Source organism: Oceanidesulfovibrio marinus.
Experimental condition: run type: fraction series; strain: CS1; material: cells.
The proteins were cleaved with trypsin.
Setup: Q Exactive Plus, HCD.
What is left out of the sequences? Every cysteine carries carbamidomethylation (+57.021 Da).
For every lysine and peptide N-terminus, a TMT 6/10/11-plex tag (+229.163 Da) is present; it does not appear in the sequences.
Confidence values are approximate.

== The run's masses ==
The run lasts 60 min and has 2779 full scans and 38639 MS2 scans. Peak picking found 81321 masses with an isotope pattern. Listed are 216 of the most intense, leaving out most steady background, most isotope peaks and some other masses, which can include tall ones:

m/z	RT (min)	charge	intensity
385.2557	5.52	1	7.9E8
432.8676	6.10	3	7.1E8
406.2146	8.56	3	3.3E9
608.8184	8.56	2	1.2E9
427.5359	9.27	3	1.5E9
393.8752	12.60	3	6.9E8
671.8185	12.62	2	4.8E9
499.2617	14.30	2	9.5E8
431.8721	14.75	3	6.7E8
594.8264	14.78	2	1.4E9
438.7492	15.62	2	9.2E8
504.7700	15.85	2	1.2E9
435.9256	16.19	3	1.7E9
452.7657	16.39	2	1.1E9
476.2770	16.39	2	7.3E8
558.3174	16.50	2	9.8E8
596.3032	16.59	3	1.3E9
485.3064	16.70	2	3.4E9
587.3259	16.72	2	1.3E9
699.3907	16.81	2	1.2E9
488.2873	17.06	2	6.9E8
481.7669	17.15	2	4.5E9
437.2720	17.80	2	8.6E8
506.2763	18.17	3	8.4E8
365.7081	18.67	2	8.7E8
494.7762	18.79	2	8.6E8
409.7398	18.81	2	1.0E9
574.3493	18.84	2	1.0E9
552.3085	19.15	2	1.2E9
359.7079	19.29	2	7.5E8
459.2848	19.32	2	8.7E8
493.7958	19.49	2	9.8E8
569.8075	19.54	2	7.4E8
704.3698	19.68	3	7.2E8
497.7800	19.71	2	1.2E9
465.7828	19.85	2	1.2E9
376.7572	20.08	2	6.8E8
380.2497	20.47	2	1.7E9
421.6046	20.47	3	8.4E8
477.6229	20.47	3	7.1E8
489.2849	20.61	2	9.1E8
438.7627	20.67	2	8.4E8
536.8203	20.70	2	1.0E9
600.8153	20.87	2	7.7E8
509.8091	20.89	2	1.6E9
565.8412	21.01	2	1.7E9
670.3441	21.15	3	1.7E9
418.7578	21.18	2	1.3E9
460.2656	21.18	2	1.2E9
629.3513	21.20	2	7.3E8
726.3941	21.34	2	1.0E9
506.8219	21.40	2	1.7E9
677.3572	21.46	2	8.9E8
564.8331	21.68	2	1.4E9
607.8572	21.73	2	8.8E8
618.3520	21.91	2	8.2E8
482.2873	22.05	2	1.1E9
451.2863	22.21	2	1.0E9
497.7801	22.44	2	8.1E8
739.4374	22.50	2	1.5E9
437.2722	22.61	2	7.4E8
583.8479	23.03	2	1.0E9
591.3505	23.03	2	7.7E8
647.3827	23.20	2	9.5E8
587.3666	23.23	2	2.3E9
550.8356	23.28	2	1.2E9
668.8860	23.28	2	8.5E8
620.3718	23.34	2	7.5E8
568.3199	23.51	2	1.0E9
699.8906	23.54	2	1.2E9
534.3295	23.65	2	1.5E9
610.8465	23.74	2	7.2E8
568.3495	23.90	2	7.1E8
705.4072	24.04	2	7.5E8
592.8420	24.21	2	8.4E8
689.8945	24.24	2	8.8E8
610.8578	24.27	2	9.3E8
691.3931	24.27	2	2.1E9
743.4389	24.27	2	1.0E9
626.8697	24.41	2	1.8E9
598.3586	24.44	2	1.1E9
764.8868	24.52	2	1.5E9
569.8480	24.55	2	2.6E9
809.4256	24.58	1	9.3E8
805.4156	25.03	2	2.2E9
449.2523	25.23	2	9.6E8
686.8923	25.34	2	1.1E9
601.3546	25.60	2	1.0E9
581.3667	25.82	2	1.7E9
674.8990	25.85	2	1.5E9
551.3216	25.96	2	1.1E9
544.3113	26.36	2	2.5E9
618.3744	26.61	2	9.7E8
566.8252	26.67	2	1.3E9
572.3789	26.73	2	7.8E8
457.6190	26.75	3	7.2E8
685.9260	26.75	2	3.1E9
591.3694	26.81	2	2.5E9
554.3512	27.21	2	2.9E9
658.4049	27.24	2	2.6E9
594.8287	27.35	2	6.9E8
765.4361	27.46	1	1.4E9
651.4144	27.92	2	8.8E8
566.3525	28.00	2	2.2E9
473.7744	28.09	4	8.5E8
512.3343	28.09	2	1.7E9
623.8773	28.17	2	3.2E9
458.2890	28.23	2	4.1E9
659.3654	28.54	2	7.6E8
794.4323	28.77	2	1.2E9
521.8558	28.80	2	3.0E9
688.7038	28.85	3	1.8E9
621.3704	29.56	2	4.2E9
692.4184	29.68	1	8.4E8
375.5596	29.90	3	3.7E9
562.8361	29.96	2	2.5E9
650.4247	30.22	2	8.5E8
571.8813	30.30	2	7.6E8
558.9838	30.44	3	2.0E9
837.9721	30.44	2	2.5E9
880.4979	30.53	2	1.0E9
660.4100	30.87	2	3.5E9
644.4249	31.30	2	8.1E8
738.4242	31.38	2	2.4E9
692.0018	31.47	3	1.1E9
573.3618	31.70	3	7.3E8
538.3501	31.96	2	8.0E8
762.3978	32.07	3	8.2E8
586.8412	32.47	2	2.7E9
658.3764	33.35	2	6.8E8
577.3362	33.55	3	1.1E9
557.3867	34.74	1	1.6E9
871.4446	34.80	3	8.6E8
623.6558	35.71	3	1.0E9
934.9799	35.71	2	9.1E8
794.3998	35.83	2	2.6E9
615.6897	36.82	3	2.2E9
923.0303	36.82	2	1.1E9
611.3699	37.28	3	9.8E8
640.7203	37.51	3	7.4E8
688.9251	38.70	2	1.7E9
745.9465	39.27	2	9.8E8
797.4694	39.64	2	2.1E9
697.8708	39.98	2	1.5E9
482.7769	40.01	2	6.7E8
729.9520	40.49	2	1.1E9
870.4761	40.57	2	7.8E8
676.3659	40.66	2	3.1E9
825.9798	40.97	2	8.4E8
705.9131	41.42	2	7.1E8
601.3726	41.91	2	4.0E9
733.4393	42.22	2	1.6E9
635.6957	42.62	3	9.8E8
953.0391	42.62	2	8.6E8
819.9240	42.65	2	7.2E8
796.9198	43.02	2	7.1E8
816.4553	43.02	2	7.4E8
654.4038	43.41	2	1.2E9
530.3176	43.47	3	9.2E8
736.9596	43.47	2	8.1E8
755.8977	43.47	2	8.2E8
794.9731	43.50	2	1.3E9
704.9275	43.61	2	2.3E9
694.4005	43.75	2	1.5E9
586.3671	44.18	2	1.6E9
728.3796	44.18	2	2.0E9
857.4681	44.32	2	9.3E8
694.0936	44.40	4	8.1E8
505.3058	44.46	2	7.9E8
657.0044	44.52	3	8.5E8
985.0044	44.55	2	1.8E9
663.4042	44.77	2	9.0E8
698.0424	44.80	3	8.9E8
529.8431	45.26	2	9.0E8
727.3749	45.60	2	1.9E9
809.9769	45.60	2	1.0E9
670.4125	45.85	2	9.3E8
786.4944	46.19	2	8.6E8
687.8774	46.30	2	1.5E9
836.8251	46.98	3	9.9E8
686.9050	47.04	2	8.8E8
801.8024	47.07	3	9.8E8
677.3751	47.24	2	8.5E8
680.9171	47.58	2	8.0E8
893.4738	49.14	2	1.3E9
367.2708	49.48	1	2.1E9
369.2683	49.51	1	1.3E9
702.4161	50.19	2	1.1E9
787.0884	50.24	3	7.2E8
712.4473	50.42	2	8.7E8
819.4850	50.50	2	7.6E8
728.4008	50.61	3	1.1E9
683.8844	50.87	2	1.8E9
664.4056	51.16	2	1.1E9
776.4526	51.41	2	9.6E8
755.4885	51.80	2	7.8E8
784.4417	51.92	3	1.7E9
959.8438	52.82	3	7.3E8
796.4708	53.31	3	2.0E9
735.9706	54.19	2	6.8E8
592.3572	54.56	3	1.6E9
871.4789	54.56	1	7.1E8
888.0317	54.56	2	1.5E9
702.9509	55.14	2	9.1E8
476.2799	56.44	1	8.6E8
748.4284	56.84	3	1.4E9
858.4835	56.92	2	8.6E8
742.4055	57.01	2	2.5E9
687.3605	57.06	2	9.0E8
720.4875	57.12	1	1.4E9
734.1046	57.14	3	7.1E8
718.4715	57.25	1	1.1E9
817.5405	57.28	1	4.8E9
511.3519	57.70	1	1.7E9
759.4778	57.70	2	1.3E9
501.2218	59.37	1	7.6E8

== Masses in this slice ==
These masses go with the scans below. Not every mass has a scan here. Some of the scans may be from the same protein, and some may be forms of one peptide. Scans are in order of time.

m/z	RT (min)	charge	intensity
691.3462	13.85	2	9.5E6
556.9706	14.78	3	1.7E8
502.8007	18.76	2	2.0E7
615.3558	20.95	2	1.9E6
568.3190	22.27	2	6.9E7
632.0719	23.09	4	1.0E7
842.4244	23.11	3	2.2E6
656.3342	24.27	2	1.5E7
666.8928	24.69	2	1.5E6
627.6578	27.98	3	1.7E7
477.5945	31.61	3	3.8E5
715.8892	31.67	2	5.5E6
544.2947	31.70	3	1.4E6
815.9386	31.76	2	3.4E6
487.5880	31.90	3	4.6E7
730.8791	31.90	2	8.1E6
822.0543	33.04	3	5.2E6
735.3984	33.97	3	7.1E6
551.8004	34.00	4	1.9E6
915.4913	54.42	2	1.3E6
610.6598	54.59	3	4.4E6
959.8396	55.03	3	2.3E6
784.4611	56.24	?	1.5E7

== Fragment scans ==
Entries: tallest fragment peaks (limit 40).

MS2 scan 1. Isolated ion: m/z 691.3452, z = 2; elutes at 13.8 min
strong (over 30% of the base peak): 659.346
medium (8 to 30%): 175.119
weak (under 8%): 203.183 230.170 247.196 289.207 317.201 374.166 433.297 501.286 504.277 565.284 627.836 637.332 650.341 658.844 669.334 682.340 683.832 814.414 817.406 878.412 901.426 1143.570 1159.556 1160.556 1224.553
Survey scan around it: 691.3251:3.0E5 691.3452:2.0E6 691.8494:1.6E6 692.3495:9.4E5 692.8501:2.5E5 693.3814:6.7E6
ID: SM(ox)TPSELSER
Probability correct: 0.90
Explained peaks:
659.346 → precursor-64^2+
175.119 → y(1)
230.170 → whole tag
817.406 → y(7)
504.277 → y(4)
289.207 → a(1)
682.340 → precursor-18^2+
814.414 → b(6)-64
878.412 → b(6)
317.201 → b(1)
374.166 → y(3)-17
901.426 → y(8)-17
501.286 → b(3)-64
1143.570 → b(9)-64
565.284 → b(3)

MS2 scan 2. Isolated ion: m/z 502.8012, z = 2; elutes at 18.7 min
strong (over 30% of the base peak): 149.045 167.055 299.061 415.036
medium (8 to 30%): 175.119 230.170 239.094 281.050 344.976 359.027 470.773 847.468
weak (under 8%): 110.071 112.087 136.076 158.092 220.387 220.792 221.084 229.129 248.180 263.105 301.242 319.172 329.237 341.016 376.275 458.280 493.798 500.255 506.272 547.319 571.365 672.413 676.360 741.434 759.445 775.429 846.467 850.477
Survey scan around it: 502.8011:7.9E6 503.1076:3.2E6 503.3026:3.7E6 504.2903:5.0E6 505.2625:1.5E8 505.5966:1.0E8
ID: VEITSAR
Probability correct: 0.99
Explained peaks:
175.119 → y(1)
230.170 → whole tag
158.092 → y(1)-17
458.280 → b(2)
676.360 → y(6)
759.445 → b(5)
329.237 → b(1)
229.129 → y(2)-17
493.798 → precursor-18^2+
672.413 → b(4)
301.242 → a(1)
571.365 → b(3)
112.087 → imm(R-17)
741.434 → b(5)-18
547.319 → y(5)

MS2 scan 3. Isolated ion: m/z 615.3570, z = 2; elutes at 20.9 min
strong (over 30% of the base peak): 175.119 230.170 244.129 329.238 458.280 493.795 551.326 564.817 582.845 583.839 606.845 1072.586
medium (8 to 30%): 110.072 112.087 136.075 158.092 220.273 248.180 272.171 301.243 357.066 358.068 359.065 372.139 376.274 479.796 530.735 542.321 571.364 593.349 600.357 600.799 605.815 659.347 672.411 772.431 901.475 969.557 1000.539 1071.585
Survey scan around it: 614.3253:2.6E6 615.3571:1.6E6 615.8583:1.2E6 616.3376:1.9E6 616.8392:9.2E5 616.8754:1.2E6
Against scan 2, this peptide measures about 225.11 Da heavier. Shared peaks include scan 2's b(1), b(2), b(3) and b(4). Moved by the same mass: scan 2's y(5) to 772.431 (y(7) here), y(6) to 901.475 (y(8) here).
ID: VEITSARPQ
Probability correct: 0.99
Explained peaks:
230.170 → whole tag
244.129 → y(2)
493.795 → b(7)^2+
606.845 → precursor-17^2+
329.238 → b(1)
458.280 → b(2)
901.475 → y(8)
969.557 → b(7)-17
301.243 → a(1)
772.431 → y(7)
571.364 → b(3)
112.087 → imm(R-17)
659.347 → y(6)
542.321 → b(8)^2+
672.411 → b(4)

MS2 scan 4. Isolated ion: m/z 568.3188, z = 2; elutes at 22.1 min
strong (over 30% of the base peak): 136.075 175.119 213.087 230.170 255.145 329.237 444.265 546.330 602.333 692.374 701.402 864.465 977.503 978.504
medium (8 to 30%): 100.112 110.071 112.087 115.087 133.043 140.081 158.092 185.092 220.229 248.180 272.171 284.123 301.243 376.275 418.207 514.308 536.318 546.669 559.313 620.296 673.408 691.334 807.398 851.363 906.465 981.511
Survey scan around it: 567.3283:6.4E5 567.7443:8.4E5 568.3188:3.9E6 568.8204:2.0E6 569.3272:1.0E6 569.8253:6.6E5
ID: VDASVYPR
Probability correct: 0.99
Explained peaks:
255.145 → y(2)-17
230.170 → whole tag
175.119 → y(1)
136.075 → imm(Y)
692.374 → y(6)
444.265 → b(2)
701.402 → b(5)
864.465 → b(6)
602.333 → b(4)
329.237 → b(1)
807.398 → y(7)
272.171 → y(2)
301.243 → a(1)
559.313 → precursor-18^2+
418.207 → y(3)-17
112.087 → imm(R-17)
158.092 → y(1)-17
673.408 → a(5)

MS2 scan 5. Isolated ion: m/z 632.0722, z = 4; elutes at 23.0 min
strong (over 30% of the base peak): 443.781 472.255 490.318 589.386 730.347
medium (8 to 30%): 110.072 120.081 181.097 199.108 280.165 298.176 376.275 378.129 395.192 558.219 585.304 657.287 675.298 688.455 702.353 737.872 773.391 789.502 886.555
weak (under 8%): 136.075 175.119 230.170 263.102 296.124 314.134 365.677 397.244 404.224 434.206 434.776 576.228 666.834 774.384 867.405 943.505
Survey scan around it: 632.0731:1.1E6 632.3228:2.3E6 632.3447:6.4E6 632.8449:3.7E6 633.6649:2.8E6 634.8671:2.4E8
ID: RLEEADPEYAAAIHPNDTQR
Probability correct: 0.99
Explained peaks:
472.255 → b(6)^2+
730.347 → y(6)
110.072 → imm(H)
773.391 → b(12)^2+
737.872 → b(11)^2+
702.353 → b(10)^2+
585.304 → b(8)^2+
365.677 → y(6)^2+
666.834 → b(9)^2+
230.170 → whole tag
867.405 → y(7)
404.224 → y(3)
136.075 → imm(Y)
434.206 → y(7)^2+
943.505 → b(6)
175.119 → y(1)

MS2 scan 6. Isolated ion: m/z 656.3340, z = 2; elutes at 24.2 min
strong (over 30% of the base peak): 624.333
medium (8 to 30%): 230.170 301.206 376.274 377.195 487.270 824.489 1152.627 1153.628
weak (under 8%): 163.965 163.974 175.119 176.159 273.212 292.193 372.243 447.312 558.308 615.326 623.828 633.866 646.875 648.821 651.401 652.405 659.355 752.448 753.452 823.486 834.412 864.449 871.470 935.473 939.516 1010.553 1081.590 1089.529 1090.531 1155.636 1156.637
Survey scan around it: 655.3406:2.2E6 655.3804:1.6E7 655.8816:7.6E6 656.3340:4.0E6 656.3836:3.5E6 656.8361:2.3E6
ID: ASGM(ox)EITAMR
Probability correct: 0.90
Explained peaks:
624.333 → precursor-64^2+
230.170 → whole tag
377.195 → y(3)
301.206 → b(1)
175.119 → y(1)
871.470 → b(7)-64
935.473 → b(7)
273.212 → a(1)
834.412 → b(6)
Probably mixed in: AADATGFAK, charge 2, m/z 655.38; its peaks: b(2) 372.243, y(1) 376.274, y(2) 447.312, b(3) 487.270, b(4) 558.308, y(4) 651.401, b(5) 659.355, y(5) 752.448, y(6) 823.486

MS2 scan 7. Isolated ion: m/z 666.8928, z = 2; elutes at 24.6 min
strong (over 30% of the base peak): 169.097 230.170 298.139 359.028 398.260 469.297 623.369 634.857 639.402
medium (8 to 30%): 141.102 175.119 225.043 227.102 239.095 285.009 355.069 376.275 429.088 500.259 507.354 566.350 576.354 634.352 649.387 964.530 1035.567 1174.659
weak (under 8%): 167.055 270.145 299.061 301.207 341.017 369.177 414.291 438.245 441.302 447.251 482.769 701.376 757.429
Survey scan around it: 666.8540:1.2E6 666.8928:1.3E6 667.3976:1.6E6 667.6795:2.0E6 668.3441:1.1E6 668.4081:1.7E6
ID: unassigned

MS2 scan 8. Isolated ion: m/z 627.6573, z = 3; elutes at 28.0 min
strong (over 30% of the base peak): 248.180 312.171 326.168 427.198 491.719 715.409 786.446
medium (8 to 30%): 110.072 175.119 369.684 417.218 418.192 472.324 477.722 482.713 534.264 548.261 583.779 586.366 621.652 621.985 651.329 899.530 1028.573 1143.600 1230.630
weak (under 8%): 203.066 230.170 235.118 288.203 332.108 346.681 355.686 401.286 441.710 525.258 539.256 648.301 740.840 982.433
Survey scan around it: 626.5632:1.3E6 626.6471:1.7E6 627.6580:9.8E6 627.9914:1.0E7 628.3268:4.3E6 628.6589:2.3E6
ID: no peptide assigned

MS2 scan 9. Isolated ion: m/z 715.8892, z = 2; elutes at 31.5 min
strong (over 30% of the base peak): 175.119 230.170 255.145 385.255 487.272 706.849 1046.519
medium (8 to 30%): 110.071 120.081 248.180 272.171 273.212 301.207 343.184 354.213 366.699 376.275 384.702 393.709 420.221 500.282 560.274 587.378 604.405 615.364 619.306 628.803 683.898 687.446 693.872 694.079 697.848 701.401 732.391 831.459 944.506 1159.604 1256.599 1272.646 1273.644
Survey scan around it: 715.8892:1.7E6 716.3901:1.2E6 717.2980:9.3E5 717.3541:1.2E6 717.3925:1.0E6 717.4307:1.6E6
ID: AADTLTEDLPR
Probability correct: 0.99
Explained peaks:
385.255 → y(3)
175.119 → y(1)
230.170 → whole tag
1046.519 → b(8)
487.272 → b(3)
255.145 → y(2)-17
301.207 → b(1)
272.171 → y(2)
944.506 → y(8)
273.212 → a(1)
701.401 → b(5)
500.282 → y(4)
1159.604 → b(9)

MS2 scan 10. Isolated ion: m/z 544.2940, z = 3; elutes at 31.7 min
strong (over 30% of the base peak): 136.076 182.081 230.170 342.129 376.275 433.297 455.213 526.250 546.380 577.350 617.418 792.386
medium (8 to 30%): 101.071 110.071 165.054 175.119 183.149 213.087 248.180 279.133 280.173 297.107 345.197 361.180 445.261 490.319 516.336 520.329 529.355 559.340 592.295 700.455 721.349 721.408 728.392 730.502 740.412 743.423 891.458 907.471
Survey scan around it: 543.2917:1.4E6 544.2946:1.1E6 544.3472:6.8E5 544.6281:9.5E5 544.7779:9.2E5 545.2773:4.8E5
ID: TM(ox)WGAVYGSGK
Probability correct: 0.99
Explained peaks:
136.076 → imm(Y)
433.297 → y(2)
577.350 → y(4)
376.275 → y(1)
792.386 → b(5)
230.170 → whole tag
740.412 → y(5)
520.329 → y(3)
891.458 → b(6)
721.349 → b(4)
728.392 → b(5)-64
559.340 → y(4)-18
280.173 → y(4)-18^2+

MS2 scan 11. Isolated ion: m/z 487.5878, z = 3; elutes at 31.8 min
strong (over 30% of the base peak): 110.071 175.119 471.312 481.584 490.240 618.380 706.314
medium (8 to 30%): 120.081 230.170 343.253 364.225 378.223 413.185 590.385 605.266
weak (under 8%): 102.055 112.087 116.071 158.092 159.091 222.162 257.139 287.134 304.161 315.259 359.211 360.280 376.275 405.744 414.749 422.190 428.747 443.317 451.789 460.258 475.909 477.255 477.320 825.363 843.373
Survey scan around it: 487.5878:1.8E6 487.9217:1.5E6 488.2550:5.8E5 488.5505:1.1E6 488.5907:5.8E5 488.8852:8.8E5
ID: LQFHTDWER
Probability correct: 0.99
Explained peaks:
110.071 → imm(H)
481.584 → precursor-18^3+
471.312 → b(2)
618.380 → b(3)
706.314 → y(5)
490.240 → y(3)
175.119 → y(1)
120.081 → imm(F)
605.266 → y(4)
590.385 → a(3)
343.253 → b(1)
378.223 → b(4)^2+
413.185 → y(6)-18^2+
230.170 → whole tag
477.255 → b(6)-18^2+
422.190 → y(6)^2+
159.091 → imm(W)
843.373 → y(6)
428.747 → b(5)^2+
158.092 → y(1)-17
112.087 → imm(R-17)
315.259 → a(1)
443.317 → a(2)
304.161 → y(2)
825.363 → y(6)-18
102.055 → imm(E)
287.134 → y(2)-17

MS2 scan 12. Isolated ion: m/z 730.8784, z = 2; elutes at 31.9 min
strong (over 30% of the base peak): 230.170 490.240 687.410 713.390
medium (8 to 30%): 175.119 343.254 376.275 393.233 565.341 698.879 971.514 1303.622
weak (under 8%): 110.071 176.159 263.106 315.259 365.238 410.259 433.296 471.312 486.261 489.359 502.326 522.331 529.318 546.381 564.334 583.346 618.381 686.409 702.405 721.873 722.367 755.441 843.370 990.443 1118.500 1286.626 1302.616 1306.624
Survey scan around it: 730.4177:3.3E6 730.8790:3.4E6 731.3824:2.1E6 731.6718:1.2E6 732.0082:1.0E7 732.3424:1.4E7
Same neutral mass as scan 11, in a different charge state and at about the same time. Shared peaks include scan 11's b(1), b(2), b(3), y(1), y(3) and y(6).
ID: LQFHTDWER
Probability correct: 0.99
Explained peaks:
230.170 → whole tag
490.240 → y(3)
175.119 → y(1)
971.514 → b(6)
343.254 → b(1)
471.312 → b(2)
722.367 → precursor-17^2+
110.071 → imm(H)
315.259 → a(1)
486.261 → b(6)^2+
721.873 → precursor-18^2+
1118.500 → y(8)
990.443 → y(7)
618.381 → b(3)
843.370 → y(6)
755.441 → b(4)
1286.626 → b(8)

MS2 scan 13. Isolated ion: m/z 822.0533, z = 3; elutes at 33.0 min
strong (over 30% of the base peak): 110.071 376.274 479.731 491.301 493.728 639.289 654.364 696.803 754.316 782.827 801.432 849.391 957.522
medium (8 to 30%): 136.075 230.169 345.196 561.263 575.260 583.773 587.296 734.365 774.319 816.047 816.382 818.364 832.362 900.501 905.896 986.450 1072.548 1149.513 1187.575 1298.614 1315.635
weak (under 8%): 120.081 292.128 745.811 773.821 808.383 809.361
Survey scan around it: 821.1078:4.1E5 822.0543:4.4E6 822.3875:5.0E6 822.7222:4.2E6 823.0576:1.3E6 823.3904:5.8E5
ID: DQNFDHYQDDGVFYDK
Probability correct: 0.99
Explained peaks:
493.728 → b(6)^2+
801.432 → y(4)
849.391 → b(5)
376.274 → y(1)
782.827 → b(11)^2+
110.071 → imm(H)
654.364 → y(3)
639.289 → b(8)^2+
754.316 → b(10)^2+
491.301 → y(2)
696.803 → b(9)^2+
957.522 → y(6)
575.260 → b(7)^2+
986.450 → b(6)
832.362 → b(12)^2+
136.075 → imm(Y)
230.169 → whole tag
1187.575 → y(8)
816.382 → precursor-17^3+
1072.548 → y(7)
1315.635 → y(9)
345.196 → b(1)
774.319 → b(11)-17^2+
734.365 → b(4)
587.296 → b(3)
816.047 → precursor-18^3+
1298.614 → y(9)-17
900.501 → y(5)
905.896 → b(13)^2+
1149.513 → b(7)
292.128 → internal YQ
808.383 → y(11)^2+
120.081 → imm(F)
773.821 → b(11)-18^2+

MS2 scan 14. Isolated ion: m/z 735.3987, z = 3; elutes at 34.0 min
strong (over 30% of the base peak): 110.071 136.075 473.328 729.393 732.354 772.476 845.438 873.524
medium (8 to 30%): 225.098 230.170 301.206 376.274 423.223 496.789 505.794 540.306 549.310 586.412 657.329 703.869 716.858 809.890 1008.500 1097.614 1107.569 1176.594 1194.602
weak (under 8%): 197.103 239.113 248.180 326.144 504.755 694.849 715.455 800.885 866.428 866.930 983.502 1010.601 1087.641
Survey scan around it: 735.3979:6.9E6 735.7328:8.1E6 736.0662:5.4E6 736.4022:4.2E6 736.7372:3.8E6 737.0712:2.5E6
ID: AMANDLYVSHTGELPK
Probability correct: 0.99
Explained peaks:
473.328 → y(2)
110.071 → imm(H)
772.476 → y(5)
136.075 → imm(Y)
873.524 → y(6)
729.393 → precursor-18^3+
732.354 → b(5)
845.438 → b(6)
1008.500 → b(7)
809.890 → b(13)^2+
586.412 → y(3)
230.170 → whole tag
1107.569 → b(8)
1194.602 → b(9)
505.794 → y(7)^2+
716.858 → b(11)^2+
225.098 → internal SH
376.274 → y(1)
496.789 → y(7)-18^2+
657.329 → b(10)-18^2+
549.310 → y(8)^2+
1176.594 → b(9)-18
1097.614 → y(8)
301.206 → b(1)
540.306 → y(8)-18^2+
239.113 → internal HT
866.930 → b(14)^2+ isotope
715.455 → y(4)
866.428 → b(14)^2+
197.103 → internal SH-28
326.144 → internal SHT
800.885 → b(13)-18^2+

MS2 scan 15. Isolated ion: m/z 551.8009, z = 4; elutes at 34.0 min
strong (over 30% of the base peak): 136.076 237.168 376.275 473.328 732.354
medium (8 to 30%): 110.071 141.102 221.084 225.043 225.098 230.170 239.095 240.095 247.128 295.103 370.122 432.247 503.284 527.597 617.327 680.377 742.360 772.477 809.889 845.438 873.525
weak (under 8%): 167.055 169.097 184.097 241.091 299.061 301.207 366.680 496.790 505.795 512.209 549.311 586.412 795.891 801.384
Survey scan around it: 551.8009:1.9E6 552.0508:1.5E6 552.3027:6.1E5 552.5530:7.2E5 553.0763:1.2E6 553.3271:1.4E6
Same neutral mass as scan 14, at another charge and at about the same time. Recurring here: that scan's b(13)^2+, y(1), y(2), y(3), y(5), y(6), y(7)^2+ and y(8)^2+.
ID: AMANDLYVSHTGELPK
Probability correct: 0.99
Explained peaks:
473.328 → y(2)
237.168 → y(2)^2+
732.354 → b(5)
376.275 → y(1)
136.076 → imm(Y)
110.071 → imm(H)
809.889 → b(13)^2+
230.170 → whole tag
432.247 → b(2)
680.377 → y(10)^2+
845.438 → b(6)
503.284 → b(3)
772.477 → y(5)
225.098 → internal SH
617.327 → b(4)
873.525 → y(6)
505.795 → y(7)^2+
301.207 → b(1)
586.412 → y(3)
549.311 → y(8)^2+
801.384 → b(13)-17^2+
496.790 → y(7)-18^2+

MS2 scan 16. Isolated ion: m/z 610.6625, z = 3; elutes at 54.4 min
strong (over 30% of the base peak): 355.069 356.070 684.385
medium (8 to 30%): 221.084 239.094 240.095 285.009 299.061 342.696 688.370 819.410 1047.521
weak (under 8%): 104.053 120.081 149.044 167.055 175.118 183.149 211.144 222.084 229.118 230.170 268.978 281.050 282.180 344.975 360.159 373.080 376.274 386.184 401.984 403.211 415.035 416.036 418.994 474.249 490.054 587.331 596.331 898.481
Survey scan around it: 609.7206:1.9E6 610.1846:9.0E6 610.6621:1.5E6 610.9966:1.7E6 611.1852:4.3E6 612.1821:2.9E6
ID: ELSEMLDVPLAPMR
Probability correct: 0.99
Explained peaks:
684.385 → y(6)
688.370 → b(4)
1047.521 → b(7)
819.410 → b(5)
342.696 → y(6)^2+
104.053 → imm(M)
474.249 → y(4)
403.211 → y(3)
230.170 → whole tag
587.331 → y(5)
386.184 → y(3)-17
175.118 → y(1)
282.180 → internal PLA
898.481 → y(8)
360.159 → internal MLD

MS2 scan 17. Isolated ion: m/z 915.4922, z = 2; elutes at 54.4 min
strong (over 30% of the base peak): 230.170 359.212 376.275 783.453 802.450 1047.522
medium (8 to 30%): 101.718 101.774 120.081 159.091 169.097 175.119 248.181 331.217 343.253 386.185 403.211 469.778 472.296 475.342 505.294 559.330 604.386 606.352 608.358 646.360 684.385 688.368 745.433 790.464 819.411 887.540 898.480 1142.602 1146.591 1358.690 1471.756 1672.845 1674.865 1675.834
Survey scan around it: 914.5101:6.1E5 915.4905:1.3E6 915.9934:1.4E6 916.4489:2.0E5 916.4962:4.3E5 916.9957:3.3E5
Same neutral mass as scan 16, at another charge and at about the same time. Shared peaks include that scan's b(4), b(5), b(7), y(1), y(3), y(6) and y(8).
ID: ELSEMLDVPLAPMR
Probability correct: 0.99
Explained peaks:
783.453 → y(7)
1047.522 → b(7)
230.170 → whole tag
359.212 → b(1)
684.385 → y(6)
1146.591 → b(8)
175.119 → y(1)
386.185 → y(3)-17
472.296 → b(2)
688.368 → b(4)
403.211 → y(3)
898.480 → y(8)
331.217 → a(1)
1471.756 → y(13)
819.411 → b(5)
559.330 → b(3)
1142.602 → y(10)
1358.690 → y(12)
169.097 → internal AP

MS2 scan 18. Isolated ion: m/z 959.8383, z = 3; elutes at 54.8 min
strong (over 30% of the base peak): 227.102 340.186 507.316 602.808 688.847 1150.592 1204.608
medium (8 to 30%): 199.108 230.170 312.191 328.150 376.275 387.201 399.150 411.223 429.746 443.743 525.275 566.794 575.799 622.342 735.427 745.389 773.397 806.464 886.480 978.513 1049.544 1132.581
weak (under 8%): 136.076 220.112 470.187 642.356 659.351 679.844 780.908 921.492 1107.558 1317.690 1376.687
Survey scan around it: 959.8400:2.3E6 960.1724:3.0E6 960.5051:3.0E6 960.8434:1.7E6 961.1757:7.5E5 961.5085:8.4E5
ID: unassigned

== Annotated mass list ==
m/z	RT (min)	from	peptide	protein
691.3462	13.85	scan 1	SM(ox)TPSELSER	Rhodanese domain-containing protein (A0A6P1ZHS7)
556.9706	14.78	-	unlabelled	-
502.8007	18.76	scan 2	VEITSAR	Glucan biosynthesis protein D (A0ABX6NCQ1)
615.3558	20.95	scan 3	VEITSARPQ	Glucan biosynthesis protein D (A0ABX6NCQ1)
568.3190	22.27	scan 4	VDASVYPR	Glucan biosynthesis protein D (A0ABX6NCQ1)
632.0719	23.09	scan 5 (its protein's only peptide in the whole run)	RLEEADPEYAAAIHPNDTQR	miaA (rests on one peptide)
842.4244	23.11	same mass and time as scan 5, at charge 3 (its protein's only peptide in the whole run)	RLEEADPEYAAAIHPNDTQR	miaA (rests on one peptide)
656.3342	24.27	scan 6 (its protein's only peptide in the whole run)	ASGM(ox)EITAMR	Leucine-binding protein domain-containing protein (A0A6P1ZBK3) (rests on one peptide)
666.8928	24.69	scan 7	unlabelled	-
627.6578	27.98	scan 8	unlabelled	-
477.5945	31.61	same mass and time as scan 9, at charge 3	AADTLTEDLPR	Radical SAM protein (A0ABX6NF64)
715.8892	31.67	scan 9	AADTLTEDLPR	Radical SAM protein (A0ABX6NF64)
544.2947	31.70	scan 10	TM(ox)WGAVYGSGK	Rhodanese domain-containing protein (A0A6P1ZHS7)
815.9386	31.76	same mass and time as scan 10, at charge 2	TM(ox)WGAVYGSGK	Rhodanese domain-containing protein (A0A6P1ZHS7)
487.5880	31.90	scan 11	LQFHTDWER	Glucan biosynthesis protein D (A0ABX6NCQ1)
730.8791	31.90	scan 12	LQFHTDWER	Glucan biosynthesis protein D (A0ABX6NCQ1)
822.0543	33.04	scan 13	DQNFDHYQDDGVFYDK	Glucan biosynthesis protein D (A0ABX6NCQ1)
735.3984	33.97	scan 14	AMANDLYVSHTGELPK	Glucan biosynthesis protein D (A0ABX6NCQ1)
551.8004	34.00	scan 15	AMANDLYVSHTGELPK	Glucan biosynthesis protein D (A0ABX6NCQ1)
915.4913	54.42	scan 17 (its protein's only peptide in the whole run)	ELSEMLDVPLAPMR	GntR family transcriptional regulator (A0A6P1ZBS5) (rests on one peptide)
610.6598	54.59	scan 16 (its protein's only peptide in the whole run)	ELSEMLDVPLAPMR	GntR family transcriptional regulator (A0A6P1ZBS5) (rests on one peptide)
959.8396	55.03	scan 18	unlabelled	-
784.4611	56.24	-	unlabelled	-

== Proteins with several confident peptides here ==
- Scans 1 and 10: 2 peptides of Rhodanese domain-containing protein (DQK91_09835, A0A6P1ZHS7). These scans cover residues 8-17 and 283-293 of its 316 residues.
- Scans 2, 3, 4, 11, 12, 13, 14 and 15: 6 peptides of Glucan biosynthesis protein D (E8L03_05290, A0ABX6NCQ1). These scans cover residues 53-68, 155-163, 249-256, 333-348 and 468-476 of its 536 residues.